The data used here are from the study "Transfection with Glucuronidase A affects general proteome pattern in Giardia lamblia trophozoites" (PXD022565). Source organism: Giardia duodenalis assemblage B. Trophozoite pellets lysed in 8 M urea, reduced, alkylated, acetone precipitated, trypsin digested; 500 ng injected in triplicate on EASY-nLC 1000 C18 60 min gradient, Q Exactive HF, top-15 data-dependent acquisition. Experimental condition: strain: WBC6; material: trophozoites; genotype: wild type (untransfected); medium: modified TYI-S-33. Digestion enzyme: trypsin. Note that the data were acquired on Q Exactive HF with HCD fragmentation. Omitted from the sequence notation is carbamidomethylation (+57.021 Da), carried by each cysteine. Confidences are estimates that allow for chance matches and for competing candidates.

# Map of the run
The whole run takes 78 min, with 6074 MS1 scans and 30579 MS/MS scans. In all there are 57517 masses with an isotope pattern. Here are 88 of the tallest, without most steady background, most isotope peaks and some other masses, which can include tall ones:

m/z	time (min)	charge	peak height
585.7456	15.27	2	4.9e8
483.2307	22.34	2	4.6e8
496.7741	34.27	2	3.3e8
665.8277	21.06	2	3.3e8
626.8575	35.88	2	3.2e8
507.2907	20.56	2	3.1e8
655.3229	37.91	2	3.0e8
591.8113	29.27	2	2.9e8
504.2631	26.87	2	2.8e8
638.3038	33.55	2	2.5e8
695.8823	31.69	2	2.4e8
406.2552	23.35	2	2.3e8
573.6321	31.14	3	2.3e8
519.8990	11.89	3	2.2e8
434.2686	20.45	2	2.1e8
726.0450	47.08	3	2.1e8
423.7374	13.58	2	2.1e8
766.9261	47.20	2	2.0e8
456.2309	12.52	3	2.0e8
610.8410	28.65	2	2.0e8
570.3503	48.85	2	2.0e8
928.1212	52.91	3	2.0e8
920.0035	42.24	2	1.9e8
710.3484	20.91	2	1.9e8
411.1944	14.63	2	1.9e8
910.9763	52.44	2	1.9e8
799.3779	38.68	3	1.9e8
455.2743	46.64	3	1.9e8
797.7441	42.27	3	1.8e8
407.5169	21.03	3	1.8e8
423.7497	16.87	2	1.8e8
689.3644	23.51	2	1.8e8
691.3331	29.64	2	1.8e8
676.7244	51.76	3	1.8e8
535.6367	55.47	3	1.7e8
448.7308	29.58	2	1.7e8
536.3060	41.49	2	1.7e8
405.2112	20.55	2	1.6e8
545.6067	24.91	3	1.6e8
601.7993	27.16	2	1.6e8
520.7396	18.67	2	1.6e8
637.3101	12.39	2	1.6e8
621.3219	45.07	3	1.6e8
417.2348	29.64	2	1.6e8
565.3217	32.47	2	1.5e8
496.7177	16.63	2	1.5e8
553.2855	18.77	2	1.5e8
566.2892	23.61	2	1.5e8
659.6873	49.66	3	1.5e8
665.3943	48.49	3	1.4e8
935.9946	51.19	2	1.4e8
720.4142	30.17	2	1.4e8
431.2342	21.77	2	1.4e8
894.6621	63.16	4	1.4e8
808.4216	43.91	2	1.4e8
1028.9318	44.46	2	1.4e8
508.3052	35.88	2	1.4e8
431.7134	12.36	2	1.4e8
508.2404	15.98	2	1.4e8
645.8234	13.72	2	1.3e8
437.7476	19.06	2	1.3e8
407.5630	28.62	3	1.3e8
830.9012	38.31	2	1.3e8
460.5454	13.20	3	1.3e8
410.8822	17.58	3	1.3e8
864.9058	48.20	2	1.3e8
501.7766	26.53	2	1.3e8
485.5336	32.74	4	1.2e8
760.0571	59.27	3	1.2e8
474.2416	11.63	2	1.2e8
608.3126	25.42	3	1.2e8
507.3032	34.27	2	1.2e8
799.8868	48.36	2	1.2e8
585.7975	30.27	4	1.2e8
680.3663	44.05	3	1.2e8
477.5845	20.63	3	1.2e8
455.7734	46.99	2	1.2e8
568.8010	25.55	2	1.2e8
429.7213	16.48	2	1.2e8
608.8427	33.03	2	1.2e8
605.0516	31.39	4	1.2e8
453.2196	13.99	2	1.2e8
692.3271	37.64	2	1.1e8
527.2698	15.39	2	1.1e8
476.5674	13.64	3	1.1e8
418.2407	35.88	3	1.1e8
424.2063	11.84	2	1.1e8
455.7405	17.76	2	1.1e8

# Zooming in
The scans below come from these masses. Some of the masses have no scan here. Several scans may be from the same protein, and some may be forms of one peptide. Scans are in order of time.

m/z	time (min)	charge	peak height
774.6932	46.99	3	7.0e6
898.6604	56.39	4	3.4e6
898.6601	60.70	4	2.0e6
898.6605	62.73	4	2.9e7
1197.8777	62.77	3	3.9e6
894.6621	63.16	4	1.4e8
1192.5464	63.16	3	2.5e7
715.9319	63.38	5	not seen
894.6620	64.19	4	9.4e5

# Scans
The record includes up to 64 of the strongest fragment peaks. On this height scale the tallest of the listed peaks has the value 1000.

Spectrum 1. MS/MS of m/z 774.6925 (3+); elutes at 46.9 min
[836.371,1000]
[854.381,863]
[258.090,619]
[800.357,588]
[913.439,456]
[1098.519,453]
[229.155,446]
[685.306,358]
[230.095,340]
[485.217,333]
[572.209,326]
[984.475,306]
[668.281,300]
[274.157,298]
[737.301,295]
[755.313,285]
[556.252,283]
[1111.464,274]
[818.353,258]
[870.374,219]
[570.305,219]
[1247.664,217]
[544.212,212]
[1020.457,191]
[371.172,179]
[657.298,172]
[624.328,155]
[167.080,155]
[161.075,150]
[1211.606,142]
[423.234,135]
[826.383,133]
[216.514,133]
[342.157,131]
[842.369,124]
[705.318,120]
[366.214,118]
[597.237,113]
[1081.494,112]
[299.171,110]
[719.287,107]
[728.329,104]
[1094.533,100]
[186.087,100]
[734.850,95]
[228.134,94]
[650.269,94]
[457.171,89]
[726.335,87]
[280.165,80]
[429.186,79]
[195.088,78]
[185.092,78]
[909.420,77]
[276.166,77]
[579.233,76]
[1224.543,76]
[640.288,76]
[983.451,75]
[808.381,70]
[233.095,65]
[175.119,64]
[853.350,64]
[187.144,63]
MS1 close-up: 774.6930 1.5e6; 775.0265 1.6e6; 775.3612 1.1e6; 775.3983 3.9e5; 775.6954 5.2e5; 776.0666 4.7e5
ID: EMAQHASVPCINALDDFGHPL
Estimated confidence: 0.99
Marked peaks:
- 229.155: y2
- 366.214: y3
- 423.234: y4
- 570.305: y5
- 800.357: y7
- 913.439: y8
- 984.475: y9
- 1098.519: y10
- 1211.606: y11
- 734.850: y13++
- 668.281: b6
- 755.313: b7
- 854.381: b8
- 1111.464: b10
- 1224.543: b11
- 705.318: b13++
- 1081.494: y10-NH3
- 726.335: y13-NH3++
- 579.233: b5-H2O
- 650.269: b6-H2O
- 737.301: b7-H2O
- 836.371: b8-H2O
- 233.095: a2
- 640.288: a6
- 826.383: a8
- 186.087: int. NA
- 195.088: int. GH
- 228.134: int. IN
- 230.095: int. PC-CO
- 258.090: int. PC
- 299.171: int. INA
- 342.157: int. FGH
- 371.172: int. PCI
- 485.217: int. PCIN
- 556.252: int. PCINA

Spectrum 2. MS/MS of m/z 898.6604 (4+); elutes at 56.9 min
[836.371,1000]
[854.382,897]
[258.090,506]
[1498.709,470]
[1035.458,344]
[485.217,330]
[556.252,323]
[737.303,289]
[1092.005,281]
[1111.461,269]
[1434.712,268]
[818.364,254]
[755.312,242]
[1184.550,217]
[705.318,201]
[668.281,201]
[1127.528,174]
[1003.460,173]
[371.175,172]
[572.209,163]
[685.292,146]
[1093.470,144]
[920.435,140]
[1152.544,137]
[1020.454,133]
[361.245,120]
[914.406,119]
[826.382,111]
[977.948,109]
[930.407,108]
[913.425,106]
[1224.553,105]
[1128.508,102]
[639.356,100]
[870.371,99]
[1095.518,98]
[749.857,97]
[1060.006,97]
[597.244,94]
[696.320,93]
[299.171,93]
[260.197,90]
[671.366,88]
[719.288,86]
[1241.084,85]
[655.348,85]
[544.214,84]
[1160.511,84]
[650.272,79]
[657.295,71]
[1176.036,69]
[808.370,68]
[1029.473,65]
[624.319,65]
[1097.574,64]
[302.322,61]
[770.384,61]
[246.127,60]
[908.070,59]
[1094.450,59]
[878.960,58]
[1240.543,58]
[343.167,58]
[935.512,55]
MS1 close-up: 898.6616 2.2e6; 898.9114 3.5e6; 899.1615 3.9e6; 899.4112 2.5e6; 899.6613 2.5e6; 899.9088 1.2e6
Relative to scan 1, this peptide measures about 1269.56 Da heavier. Recurring here: scan 1's b6, b7, b8, b10, b11 and b13++. Moved by the same mass: that scan's y2 to 1498.709 (y12 here).
ID: EMAQHASVPCINALDDFGHPLQMVCDFM(+15.99)TIK
Estimated confidence: 0.98
Marked peaks:
- 260.197: y2
- 361.245: y3
- 655.348: y5
- 770.384: y6
- 930.407: y7
- 1029.473: y8
- 1160.511: y9
- 1498.709: y12
- 749.857: y12++
- 920.435: y15++
- 977.948: y16++
- 1035.458: y17++
- 1092.005: y18++
- 1127.528: y19++
- 1184.550: y20++
- 1241.084: y21++
- 913.425: y23+++
- 597.244: b5
- 668.281: b6
- 755.312: b7
- 854.382: b8
- 1111.461: b10
- 1224.553: b11
- 705.318: b13++
- 1152.544: b21++
- 246.127: y4-NH3++
- 1434.712: y12-CH4SO
- 1003.460: y17-CH4SO++
- 1060.006: y18-CH4SO++
- 1095.518: y19-CH4SO++
- 1176.036: y20-NH3++
- 650.272: b6-H2O
- 737.303: b7-H2O
- 836.371: b8-H2O
- 1094.450: b10-NH3
- 696.320: b13-H2O++
- 826.382: a8
- 258.090: int. PC
- 299.171: int. INA
- 371.175: int. PCI
- 485.217: int. PCIN
- 556.252: int. PCINA

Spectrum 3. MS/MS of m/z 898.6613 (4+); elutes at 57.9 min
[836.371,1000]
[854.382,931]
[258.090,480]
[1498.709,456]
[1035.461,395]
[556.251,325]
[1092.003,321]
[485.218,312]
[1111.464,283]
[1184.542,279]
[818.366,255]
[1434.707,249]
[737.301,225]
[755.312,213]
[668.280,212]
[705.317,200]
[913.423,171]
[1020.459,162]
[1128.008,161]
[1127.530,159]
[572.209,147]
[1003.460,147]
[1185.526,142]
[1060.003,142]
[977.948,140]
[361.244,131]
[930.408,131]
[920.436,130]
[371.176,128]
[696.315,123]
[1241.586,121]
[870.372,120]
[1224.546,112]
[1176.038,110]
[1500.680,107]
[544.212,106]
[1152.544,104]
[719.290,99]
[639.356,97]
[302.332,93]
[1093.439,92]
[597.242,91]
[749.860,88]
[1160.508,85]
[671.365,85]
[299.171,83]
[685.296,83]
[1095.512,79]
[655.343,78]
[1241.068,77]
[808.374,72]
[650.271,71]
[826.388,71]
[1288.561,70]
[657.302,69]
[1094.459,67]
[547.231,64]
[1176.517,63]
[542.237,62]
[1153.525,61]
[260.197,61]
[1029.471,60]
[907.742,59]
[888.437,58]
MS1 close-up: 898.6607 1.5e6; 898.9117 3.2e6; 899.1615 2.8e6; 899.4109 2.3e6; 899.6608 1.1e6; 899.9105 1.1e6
The same precursor as scan 2. Recurring here: that scan's y15++, y16++, y17++, y18++, y19++, y20++, y21++ and y23+++.
ID: EMAQHASVPCINALDDFGHPLQMVCDFM(+15.99)TIK
Estimated confidence: 0.99
Marked peaks:
- 260.197: y2
- 361.244: y3
- 655.343: y5
- 930.408: y7
- 1029.471: y8
- 1160.508: y9
- 1288.561: y10
- 1498.709: y12
- 749.860: y12++
- 920.436: y15++
- 977.948: y16++
- 1035.461: y17++
- 1092.003: y18++
- 1127.530: y19++
- 1184.542: y20++
- 1241.068: y21++
- 913.423: y23+++
- 597.242: b5
- 668.280: b6
- 755.312: b7
- 854.382: b8
- 1111.464: b10
- 1224.546: b11
- 705.317: b13++
- 1152.544: b21++
- 1434.707: y12-CH4SO
- 888.437: y15-CH4SO++
- 1003.460: y17-CH4SO++
- 1060.003: y18-CH4SO++
- 1176.038: y20-NH3++
- 650.271: b6-H2O
- 737.301: b7-H2O
- 836.371: b8-H2O
- 1093.439: b10-H2O
- 547.231: b10-H2O++
- 696.315: b13-H2O++
- 826.388: a8
- 258.090: int. PC
- 299.171: int. INA
- 371.176: int. PCI
- 485.218: int. PCIN
- 556.251: int. PCINA

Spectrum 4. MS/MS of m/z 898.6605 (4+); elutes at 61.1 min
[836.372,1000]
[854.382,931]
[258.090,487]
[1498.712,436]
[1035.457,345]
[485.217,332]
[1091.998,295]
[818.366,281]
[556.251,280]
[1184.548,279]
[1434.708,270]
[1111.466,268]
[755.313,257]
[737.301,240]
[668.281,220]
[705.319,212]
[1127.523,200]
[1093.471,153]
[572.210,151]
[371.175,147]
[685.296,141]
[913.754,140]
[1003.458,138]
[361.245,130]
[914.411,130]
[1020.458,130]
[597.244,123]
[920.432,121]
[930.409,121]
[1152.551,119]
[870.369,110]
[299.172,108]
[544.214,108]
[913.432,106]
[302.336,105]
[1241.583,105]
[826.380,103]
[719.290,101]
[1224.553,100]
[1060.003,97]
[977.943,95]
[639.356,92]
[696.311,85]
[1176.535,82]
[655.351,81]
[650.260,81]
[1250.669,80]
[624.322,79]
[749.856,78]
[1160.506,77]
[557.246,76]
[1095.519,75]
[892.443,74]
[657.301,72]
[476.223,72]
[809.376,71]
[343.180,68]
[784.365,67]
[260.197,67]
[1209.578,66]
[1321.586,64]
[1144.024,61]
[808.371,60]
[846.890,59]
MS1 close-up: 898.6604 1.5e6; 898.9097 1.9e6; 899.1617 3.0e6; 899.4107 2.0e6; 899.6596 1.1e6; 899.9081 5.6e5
Same precursor as scan 2, but 4 min later. A modification may sit on another residue here, which would move the fragments between the two sites. Recurring here: scan 2's y12++, y15++, y16++, y17++, y18++, y19++, y20++ and y23+++.
ID: EMAQHASVPCINALDDFGHPLQM(+15.99)VCDFMTIK
Estimated confidence: 0.80
Also possible: EMAQHASVPCINALDDFGHPLQMVCDFM(+15.99)TIK (prob. 0.20)
The fragments leave the site open.
Marked peaks (first sequence):
- 260.197: y2
- 361.245: y3
- 639.356: y5
- 914.411: y7
- 1160.506: y9
- 1498.712: y12
- 749.856: y12++
- 846.890: y14++
- 920.432: y15++
- 977.943: y16++
- 1035.457: y17++
- 1091.998: y18++
- 1127.523: y19++
- 1184.548: y20++
- 913.432: y23+++
- 597.244: b5
- 668.281: b6
- 755.313: b7
- 854.382: b8
- 476.223: b9++
- 1111.466: b10
- 1224.553: b11
- 705.319: b13++
- 1434.708: y12-CH4SO
- 809.376: y13-H2O++
- 1003.458: y17-CH4SO++
- 1060.003: y18-CH4SO++
- 1095.519: y19-CH4SO++
- 650.260: b6-H2O
- 737.301: b7-H2O
- 836.372: b8-H2O
- 1093.471: b10-H2O
- 1321.586: b12-NH3
- 696.311: b13-H2O++
- 1144.024: b21-NH3++
- 258.090: int. PC
- 299.172: int. INA
- 371.175: int. PCI
- 485.217: int. PCIN
- 556.251: int. PCINA

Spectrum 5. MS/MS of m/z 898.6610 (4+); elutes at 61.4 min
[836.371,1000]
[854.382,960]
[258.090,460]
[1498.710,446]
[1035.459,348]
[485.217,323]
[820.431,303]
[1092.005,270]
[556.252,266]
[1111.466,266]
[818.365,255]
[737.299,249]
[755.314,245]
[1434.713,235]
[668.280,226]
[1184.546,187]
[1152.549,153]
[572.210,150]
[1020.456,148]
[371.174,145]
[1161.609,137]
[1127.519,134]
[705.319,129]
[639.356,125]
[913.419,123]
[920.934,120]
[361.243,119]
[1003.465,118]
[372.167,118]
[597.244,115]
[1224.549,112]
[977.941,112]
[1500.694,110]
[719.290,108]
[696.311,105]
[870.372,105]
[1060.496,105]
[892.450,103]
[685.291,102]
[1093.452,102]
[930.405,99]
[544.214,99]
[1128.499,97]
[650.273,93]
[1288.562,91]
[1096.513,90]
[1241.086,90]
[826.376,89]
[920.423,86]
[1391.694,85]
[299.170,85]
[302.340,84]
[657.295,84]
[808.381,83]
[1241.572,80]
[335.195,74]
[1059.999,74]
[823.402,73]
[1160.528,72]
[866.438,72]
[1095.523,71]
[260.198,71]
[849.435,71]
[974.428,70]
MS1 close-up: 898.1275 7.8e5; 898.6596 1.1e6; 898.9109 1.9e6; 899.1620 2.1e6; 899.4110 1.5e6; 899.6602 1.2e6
Same precursor as scan 3, but 3 min later. A modification may sit on another residue here, which would move the fragments between the two sites. The peaks in common include that scan's y15++, y16++, y17++, y18++, y19++, y20++, y21++ and y23+++.
ID: EMAQHASVPCINALDDFGHPLQM(+15.99)VCDFMTIK
Estimated confidence: 0.70
Also possible: EMAQHASVPCINALDDFGHPLQMVCDFM(+15.99)TIK (prob. 0.30)
The fragments leave the site open.
Marked peaks (first sequence):
- 260.198: y2
- 361.243: y3
- 639.356: y5
- 1160.528: y9
- 1288.562: y10
- 1498.710: y12
- 920.423: y15++
- 977.941: y16++
- 1035.459: y17++
- 1092.005: y18++
- 1127.519: y19++
- 1184.546: y20++
- 1241.086: y21++
- 913.419: y23+++
- 597.244: b5
- 668.280: b6
- 755.314: b7
- 854.382: b8
- 1111.466: b10
- 1224.549: b11
- 705.319: b13++
- 1152.549: b21++
- 1096.513: y9-CH4SO
- 1434.713: y12-CH4SO
- 1003.465: y17-CH4SO++
- 1059.999: y18-CH4SO++
- 1095.523: y19-CH4SO++
- 650.273: b6-H2O
- 737.299: b7-H2O
- 836.371: b8-H2O
- 1093.452: b10-H2O
- 696.311: b13-H2O++
- 258.090: int. PC
- 299.170: int. INA
- 371.174: int. PCI
- 485.217: int. PCIN
- 556.252: int. PCINA
- 1060.496: y18-CH4SO++ isotope

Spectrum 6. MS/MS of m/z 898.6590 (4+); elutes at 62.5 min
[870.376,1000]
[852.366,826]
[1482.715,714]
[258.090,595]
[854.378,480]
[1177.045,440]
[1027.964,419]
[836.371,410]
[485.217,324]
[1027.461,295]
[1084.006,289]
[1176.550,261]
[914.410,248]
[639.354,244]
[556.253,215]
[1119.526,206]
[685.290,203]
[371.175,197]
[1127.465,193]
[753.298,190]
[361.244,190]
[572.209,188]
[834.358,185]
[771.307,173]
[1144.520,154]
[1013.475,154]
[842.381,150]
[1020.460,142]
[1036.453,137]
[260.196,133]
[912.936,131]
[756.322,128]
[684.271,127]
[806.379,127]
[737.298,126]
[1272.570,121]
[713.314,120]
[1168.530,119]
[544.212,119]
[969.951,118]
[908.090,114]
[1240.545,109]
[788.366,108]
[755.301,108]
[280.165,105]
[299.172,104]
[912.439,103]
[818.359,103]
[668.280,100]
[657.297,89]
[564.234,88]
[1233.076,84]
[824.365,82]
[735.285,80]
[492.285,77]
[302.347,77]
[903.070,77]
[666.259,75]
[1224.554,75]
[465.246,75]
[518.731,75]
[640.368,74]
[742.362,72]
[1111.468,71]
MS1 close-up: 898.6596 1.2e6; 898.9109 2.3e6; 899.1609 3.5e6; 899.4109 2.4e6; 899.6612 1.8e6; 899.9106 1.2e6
ID: EM(+15.99)AQHASVPCINALDDFGHPLQMVCDFMTIK
Estimated confidence: 0.98
Marked peaks:
- 260.196: y2
- 361.244: y3
- 492.285: y4
- 639.354: y5
- 914.410: y7
- 1013.475: y8
- 1144.520: y9
- 1272.570: y10
- 1482.715: y12
- 912.439: y15++
- 969.951: y16++
- 1027.461: y17++
- 1084.006: y18++
- 1119.526: y19++
- 1176.550: y20++
- 1233.076: y21++
- 908.090: y23+++
- 684.271: b6
- 771.307: b7
- 870.376: b8
- 1127.465: b10
- 564.234: b10++
- 1240.545: b11
- 713.314: b13++
- 1224.554: b22++
- 1111.468: b29+++
- 666.259: b6-H2O
- 753.298: b7-H2O
- 806.379: b8-CH4SO
- 852.366: b8-H2O
- 818.359: b15-H2O++
- 842.381: a8
- 258.090: int. PC
- 299.172: int. INA
- 371.175: int. PCI
- 485.217: int. PCIN
- 556.253: int. PCINA
- 912.936: y15++ isotope
- 1027.964: y17++ isotope
- 1177.045: y20++ isotope

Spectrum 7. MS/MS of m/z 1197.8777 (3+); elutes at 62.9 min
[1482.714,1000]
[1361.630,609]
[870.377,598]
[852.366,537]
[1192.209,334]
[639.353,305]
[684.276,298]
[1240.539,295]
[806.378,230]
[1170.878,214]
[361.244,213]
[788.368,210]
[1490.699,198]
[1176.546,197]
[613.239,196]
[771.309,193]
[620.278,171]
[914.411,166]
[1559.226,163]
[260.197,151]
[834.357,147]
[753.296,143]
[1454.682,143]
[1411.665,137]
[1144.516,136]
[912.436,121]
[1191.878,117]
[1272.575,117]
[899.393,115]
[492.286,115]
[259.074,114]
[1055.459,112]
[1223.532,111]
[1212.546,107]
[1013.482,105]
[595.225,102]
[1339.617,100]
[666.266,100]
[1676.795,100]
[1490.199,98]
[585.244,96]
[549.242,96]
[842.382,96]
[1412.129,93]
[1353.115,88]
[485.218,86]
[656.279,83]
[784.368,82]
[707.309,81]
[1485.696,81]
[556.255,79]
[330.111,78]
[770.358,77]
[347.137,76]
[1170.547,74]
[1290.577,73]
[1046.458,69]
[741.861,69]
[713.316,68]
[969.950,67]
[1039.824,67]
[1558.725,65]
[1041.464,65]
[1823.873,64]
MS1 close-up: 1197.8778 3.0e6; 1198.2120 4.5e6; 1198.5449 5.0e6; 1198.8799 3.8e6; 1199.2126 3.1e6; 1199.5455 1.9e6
Same neutral mass as scan 6, at another charge and at about the same time. Recurring here: that scan's y7, y8, y9, y10, y12, y15++, y16++ and y20++.
ID: EM(+15.99)AQHASVPCINALDDFGHPLQMVCDFMTIK
Estimated confidence: 0.99
Marked peaks:
- 260.197: y2
- 361.244: y3
- 492.286: y4
- 639.353: y5
- 914.411: y7
- 1013.482: y8
- 1144.516: y9
- 1272.575: y10
- 1482.714: y12
- 741.861: y12++
- 1676.795: y14
- 1823.873: y15
- 912.436: y15++
- 969.950: y16++
- 1176.546: y20++
- 1361.630: y23++
- 1454.682: y25++
- 1490.199: y26++
- 1558.725: y27++
- 613.239: b5
- 684.276: b6
- 771.309: b7
- 870.377: b8
- 1240.539: b11
- 713.316: b13++
- 1055.459: b19++
- 1339.617: b24++
- 1353.115: y23-NH3++
- 259.074: b2-H2O
- 330.111: b3-H2O
- 549.242: b5-CH4SO
- 595.225: b5-H2O
- 620.278: b6-CH4SO
- 666.266: b6-H2O
- 707.309: b7-CH4SO
- 753.296: b7-H2O
- 806.378: b8-CH4SO
- 852.366: b8-H2O
- 1046.458: b19-H2O++
- 585.244: a5
- 656.279: a6
- 842.382: a8
- 1212.546: a11
- 1191.878: precursor-H2O+++
- 1192.209: precursor-NH3+++
- 347.137: int. M(+15.99)AQ
- 485.218: int. PCIN
- 556.255: int. PCINA
- 1490.699: y26++ isotope
- 1559.226: y27++ isotope

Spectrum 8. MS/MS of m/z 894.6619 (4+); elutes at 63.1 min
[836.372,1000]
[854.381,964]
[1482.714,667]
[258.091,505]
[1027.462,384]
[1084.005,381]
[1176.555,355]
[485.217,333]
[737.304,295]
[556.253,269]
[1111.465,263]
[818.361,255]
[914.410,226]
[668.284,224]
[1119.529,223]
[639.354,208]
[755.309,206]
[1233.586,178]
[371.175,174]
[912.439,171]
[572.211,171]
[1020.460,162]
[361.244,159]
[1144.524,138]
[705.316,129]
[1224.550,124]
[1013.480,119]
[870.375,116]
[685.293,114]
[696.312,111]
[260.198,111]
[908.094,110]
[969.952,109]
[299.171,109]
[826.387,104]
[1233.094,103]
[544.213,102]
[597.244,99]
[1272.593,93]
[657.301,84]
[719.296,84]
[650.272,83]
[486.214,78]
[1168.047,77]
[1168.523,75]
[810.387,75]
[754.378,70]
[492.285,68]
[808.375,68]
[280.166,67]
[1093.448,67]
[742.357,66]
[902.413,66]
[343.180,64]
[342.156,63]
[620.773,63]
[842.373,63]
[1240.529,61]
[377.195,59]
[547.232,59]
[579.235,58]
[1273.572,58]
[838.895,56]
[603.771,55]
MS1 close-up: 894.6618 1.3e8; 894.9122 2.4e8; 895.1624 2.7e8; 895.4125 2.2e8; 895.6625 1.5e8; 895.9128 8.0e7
Relative to scan 6, the neutral mass is about 15.99 Da lighter. Recurring here: scan 6's y15++, y16++, y17++, y18++, y19++, y20++, y21++ and y23+++. Shifted by that mass: scan 6's b6 to 668.284, b7 to 755.309, b8 to 854.381, b10 to 1111.465, b11 to 1224.550.
ID: EMAQHASVPCINALDDFGHPLQMVCDFMTIK
Estimated confidence: 0.99
Marked peaks:
- 260.198: y2
- 361.244: y3
- 492.285: y4
- 639.354: y5
- 754.378: y6
- 914.410: y7
- 1013.480: y8
- 1144.524: y9
- 1272.593: y10
- 1482.714: y12
- 810.387: y13++
- 838.895: y14++
- 912.439: y15++
- 969.952: y16++
- 1027.462: y17++
- 1084.005: y18++
- 1119.529: y19++
- 1176.555: y20++
- 1233.094: y21++
- 908.094: y23+++
- 597.244: b5
- 668.284: b6
- 755.309: b7
- 854.381: b8
- 1111.465: b10
- 1224.550: b11
- 705.316: b13++
- 1168.047: y20-NH3++
- 579.235: b5-H2O
- 650.272: b6-H2O
- 737.304: b7-H2O
- 836.372: b8-H2O
- 1093.448: b10-H2O
- 547.232: b10-H2O++
- 603.771: b11-H2O++
- 696.312: b13-H2O++
- 1273.572: b23-NH3++
- 826.387: a8
- 258.091: int. PC
- 299.171: int. INA
- 342.156: int. FGH
- 371.175: int. PCI
- 485.217: int. PCIN
- 556.253: int. PCINA
- 1233.586: y21++ isotope

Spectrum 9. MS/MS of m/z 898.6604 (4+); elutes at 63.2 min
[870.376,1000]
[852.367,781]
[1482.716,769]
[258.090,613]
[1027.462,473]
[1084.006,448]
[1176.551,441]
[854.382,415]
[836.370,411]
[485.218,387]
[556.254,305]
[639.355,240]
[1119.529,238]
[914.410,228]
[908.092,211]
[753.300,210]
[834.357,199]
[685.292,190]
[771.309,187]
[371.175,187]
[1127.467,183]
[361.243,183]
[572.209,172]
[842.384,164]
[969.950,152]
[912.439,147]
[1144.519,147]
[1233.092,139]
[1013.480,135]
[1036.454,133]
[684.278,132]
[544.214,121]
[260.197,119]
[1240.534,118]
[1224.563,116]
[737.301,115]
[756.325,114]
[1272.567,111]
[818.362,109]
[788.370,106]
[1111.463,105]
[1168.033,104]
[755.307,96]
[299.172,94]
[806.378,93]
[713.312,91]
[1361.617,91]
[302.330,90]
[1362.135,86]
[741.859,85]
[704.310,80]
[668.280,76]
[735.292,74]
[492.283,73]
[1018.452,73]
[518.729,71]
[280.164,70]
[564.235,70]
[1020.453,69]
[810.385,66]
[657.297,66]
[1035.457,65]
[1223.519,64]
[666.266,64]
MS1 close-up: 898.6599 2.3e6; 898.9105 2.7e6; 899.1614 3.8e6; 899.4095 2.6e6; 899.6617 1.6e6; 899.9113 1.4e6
The same neutral mass as scan 7, at another charge and at about the same time. Shared peaks include that scan's y9, y10, y12, y12++, y15++, y16++, y20++ and y23++.
ID: EM(+15.99)AQHASVPCINALDDFGHPLQMVCDFMTIK
Estimated confidence: 0.98
Marked peaks:
- 260.197: y2
- 361.243: y3
- 492.283: y4
- 639.355: y5
- 914.410: y7
- 1013.480: y8
- 1144.519: y9
- 1272.567: y10
- 1482.716: y12
- 741.859: y12++
- 810.385: y13++
- 912.439: y15++
- 969.950: y16++
- 1027.462: y17++
- 1084.006: y18++
- 1119.529: y19++
- 1176.551: y20++
- 1233.092: y21++
- 1361.617: y23++
- 908.092: y23+++
- 684.278: b6
- 771.309: b7
- 870.376: b8
- 1127.467: b10
- 564.235: b10++
- 1240.534: b11
- 713.312: b13++
- 1224.563: b22++
- 1111.463: b29+++
- 1018.452: y17-H2O++
- 1168.033: y20-NH3++
- 666.266: b6-H2O
- 753.300: b7-H2O
- 806.378: b8-CH4SO
- 852.367: b8-H2O
- 1223.519: b11-NH3
- 704.310: b13-H2O++
- 818.362: b15-H2O++
- 842.384: a8
- 258.090: int. PC
- 299.172: int. INA
- 371.175: int. PCI
- 485.218: int. PCIN
- 556.254: int. PCINA

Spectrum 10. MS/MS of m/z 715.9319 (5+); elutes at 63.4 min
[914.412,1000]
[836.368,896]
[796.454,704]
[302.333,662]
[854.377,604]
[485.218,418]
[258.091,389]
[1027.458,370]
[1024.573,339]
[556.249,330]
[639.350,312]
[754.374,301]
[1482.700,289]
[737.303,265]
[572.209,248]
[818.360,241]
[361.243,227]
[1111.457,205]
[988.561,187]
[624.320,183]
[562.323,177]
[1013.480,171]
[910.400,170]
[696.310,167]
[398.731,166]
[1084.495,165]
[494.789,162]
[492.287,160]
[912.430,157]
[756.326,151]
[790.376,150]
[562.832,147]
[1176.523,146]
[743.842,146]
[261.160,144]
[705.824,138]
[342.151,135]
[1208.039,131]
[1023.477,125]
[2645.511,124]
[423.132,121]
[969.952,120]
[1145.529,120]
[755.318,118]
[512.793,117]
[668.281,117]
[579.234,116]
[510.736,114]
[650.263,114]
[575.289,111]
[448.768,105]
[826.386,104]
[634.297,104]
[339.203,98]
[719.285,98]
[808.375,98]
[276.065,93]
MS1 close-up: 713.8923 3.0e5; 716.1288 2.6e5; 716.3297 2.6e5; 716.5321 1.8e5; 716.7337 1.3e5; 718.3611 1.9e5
The same neutral mass as scan 8, at another charge and at about the same time. Recurring here: scan 8's y5, y6, y7, y8, y12, y15++, y16++ and y17++.
ID: EMAQHASVPCINALDDFGHPLQMVCDFMTIK
Estimated confidence: 0.99
Marked peaks:
- 361.243: y3
- 492.287: y4
- 639.350: y5
- 754.374: y6
- 914.412: y7
- 1013.480: y8
- 1482.700: y12
- 912.430: y15++
- 969.952: y16++
- 1027.458: y17++
- 1176.523: y20++
- 668.281: b6
- 755.318: b7
- 854.377: b8
- 1111.457: b10
- 579.234: b5-H2O
- 650.263: b6-H2O
- 737.303: b7-H2O
- 836.368: b8-H2O
- 696.310: b13-H2O++
- 1208.039: b22-NH3++
- 826.386: a8
- 258.091: int. PC
- 276.065: int. CD
- 339.203: int. PLQ
- 423.132: int. CDF
- 485.218: int. PCIN
- 556.249: int. PCINA

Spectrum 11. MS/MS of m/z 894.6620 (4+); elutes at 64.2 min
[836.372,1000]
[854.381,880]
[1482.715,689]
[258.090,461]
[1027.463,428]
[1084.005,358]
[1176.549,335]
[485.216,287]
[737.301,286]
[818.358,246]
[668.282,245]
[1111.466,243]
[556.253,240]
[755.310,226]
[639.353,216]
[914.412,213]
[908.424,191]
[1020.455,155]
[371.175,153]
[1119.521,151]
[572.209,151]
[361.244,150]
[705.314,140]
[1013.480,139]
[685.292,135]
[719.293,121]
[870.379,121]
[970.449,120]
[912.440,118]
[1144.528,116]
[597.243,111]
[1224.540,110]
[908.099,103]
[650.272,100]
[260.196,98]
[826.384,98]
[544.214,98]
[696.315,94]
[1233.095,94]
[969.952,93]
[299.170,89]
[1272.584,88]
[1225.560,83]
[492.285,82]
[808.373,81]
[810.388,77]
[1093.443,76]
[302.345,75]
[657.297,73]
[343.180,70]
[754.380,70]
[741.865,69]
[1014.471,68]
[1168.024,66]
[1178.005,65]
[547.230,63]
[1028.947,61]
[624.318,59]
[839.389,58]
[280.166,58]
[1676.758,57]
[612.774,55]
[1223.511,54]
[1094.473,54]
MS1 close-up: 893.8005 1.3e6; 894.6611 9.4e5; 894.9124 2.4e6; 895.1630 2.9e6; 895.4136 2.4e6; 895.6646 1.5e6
The same precursor as scan 8. The peaks in common include scan 8's y15++, y16++, y17++, y18++, y19++, y20++, y21++ and y23+++.
ID: EMAQHASVPCINALDDFGHPLQMVCDFMTIK
Estimated confidence: 0.99
Marked peaks:
- 260.196: y2
- 361.244: y3
- 492.285: y4
- 639.353: y5
- 754.380: y6
- 914.412: y7
- 1013.480: y8
- 1144.528: y9
- 1272.584: y10
- 1482.715: y12
- 741.865: y12++
- 810.388: y13++
- 912.440: y15++
- 969.952: y16++
- 1027.463: y17++
- 1084.005: y18++
- 1119.521: y19++
- 1176.549: y20++
- 1233.095: y21++
- 908.099: y23+++
- 597.243: b5
- 668.282: b6
- 755.310: b7
- 854.381: b8
- 1111.466: b10
- 1224.540: b11
- 612.774: b11++
- 705.314: b13++
- 1168.024: y20-NH3++
- 650.272: b6-H2O
- 737.301: b7-H2O
- 836.372: b8-H2O
- 1093.443: b10-H2O
- 547.230: b10-H2O++
- 696.315: b13-H2O++
- 826.384: a8
- 258.090: int. PC
- 299.170: int. INA
- 371.175: int. PCI
- 485.216: int. PCIN
- 556.253: int. PCINA
- 970.449: y16++ isotope

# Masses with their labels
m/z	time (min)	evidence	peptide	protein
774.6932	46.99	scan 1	EMAQHASVPCINALDDFGHPL	ornithine carbamoyltransferase (A0A132NMX2)
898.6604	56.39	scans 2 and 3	EMAQHASVPCINALDDFGHPLQMVCDFM(+15.99)TIK	ornithine carbamoyltransferase (A0A132NMX2)
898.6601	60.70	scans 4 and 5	EMAQHASVPCINALDDFGHPLQM(+15.99)VCDFMTIK (site uncertain)	ornithine carbamoyltransferase (A0A132NMX2)
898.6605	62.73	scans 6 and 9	EM(+15.99)AQHASVPCINALDDFGHPLQMVCDFMTIK	ornithine carbamoyltransferase (A0A132NMX2)
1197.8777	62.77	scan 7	EM(+15.99)AQHASVPCINALDDFGHPLQMVCDFMTIK	ornithine carbamoyltransferase (A0A132NMX2)
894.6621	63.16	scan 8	EMAQHASVPCINALDDFGHPLQMVCDFMTIK	ornithine carbamoyltransferase (A0A132NMX2)
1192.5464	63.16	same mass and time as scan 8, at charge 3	EMAQHASVPCINALDDFGHPLQMVCDFMTIK	ornithine carbamoyltransferase (A0A132NMX2)
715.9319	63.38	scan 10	EMAQHASVPCINALDDFGHPLQMVCDFMTIK	ornithine carbamoyltransferase (A0A132NMX2)
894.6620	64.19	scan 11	EMAQHASVPCINALDDFGHPLQMVCDFMTIK	ornithine carbamoyltransferase (A0A132NMX2)

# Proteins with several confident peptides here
- Scans 1, 2, 3, 4, 5, 6, 7, 8, 9, 10 and 11: 2 peptides of ornithine carbamoyltransferase (QR46_4600, A0A132NMX2). These scans cover residues 133-163 of its 345 residues.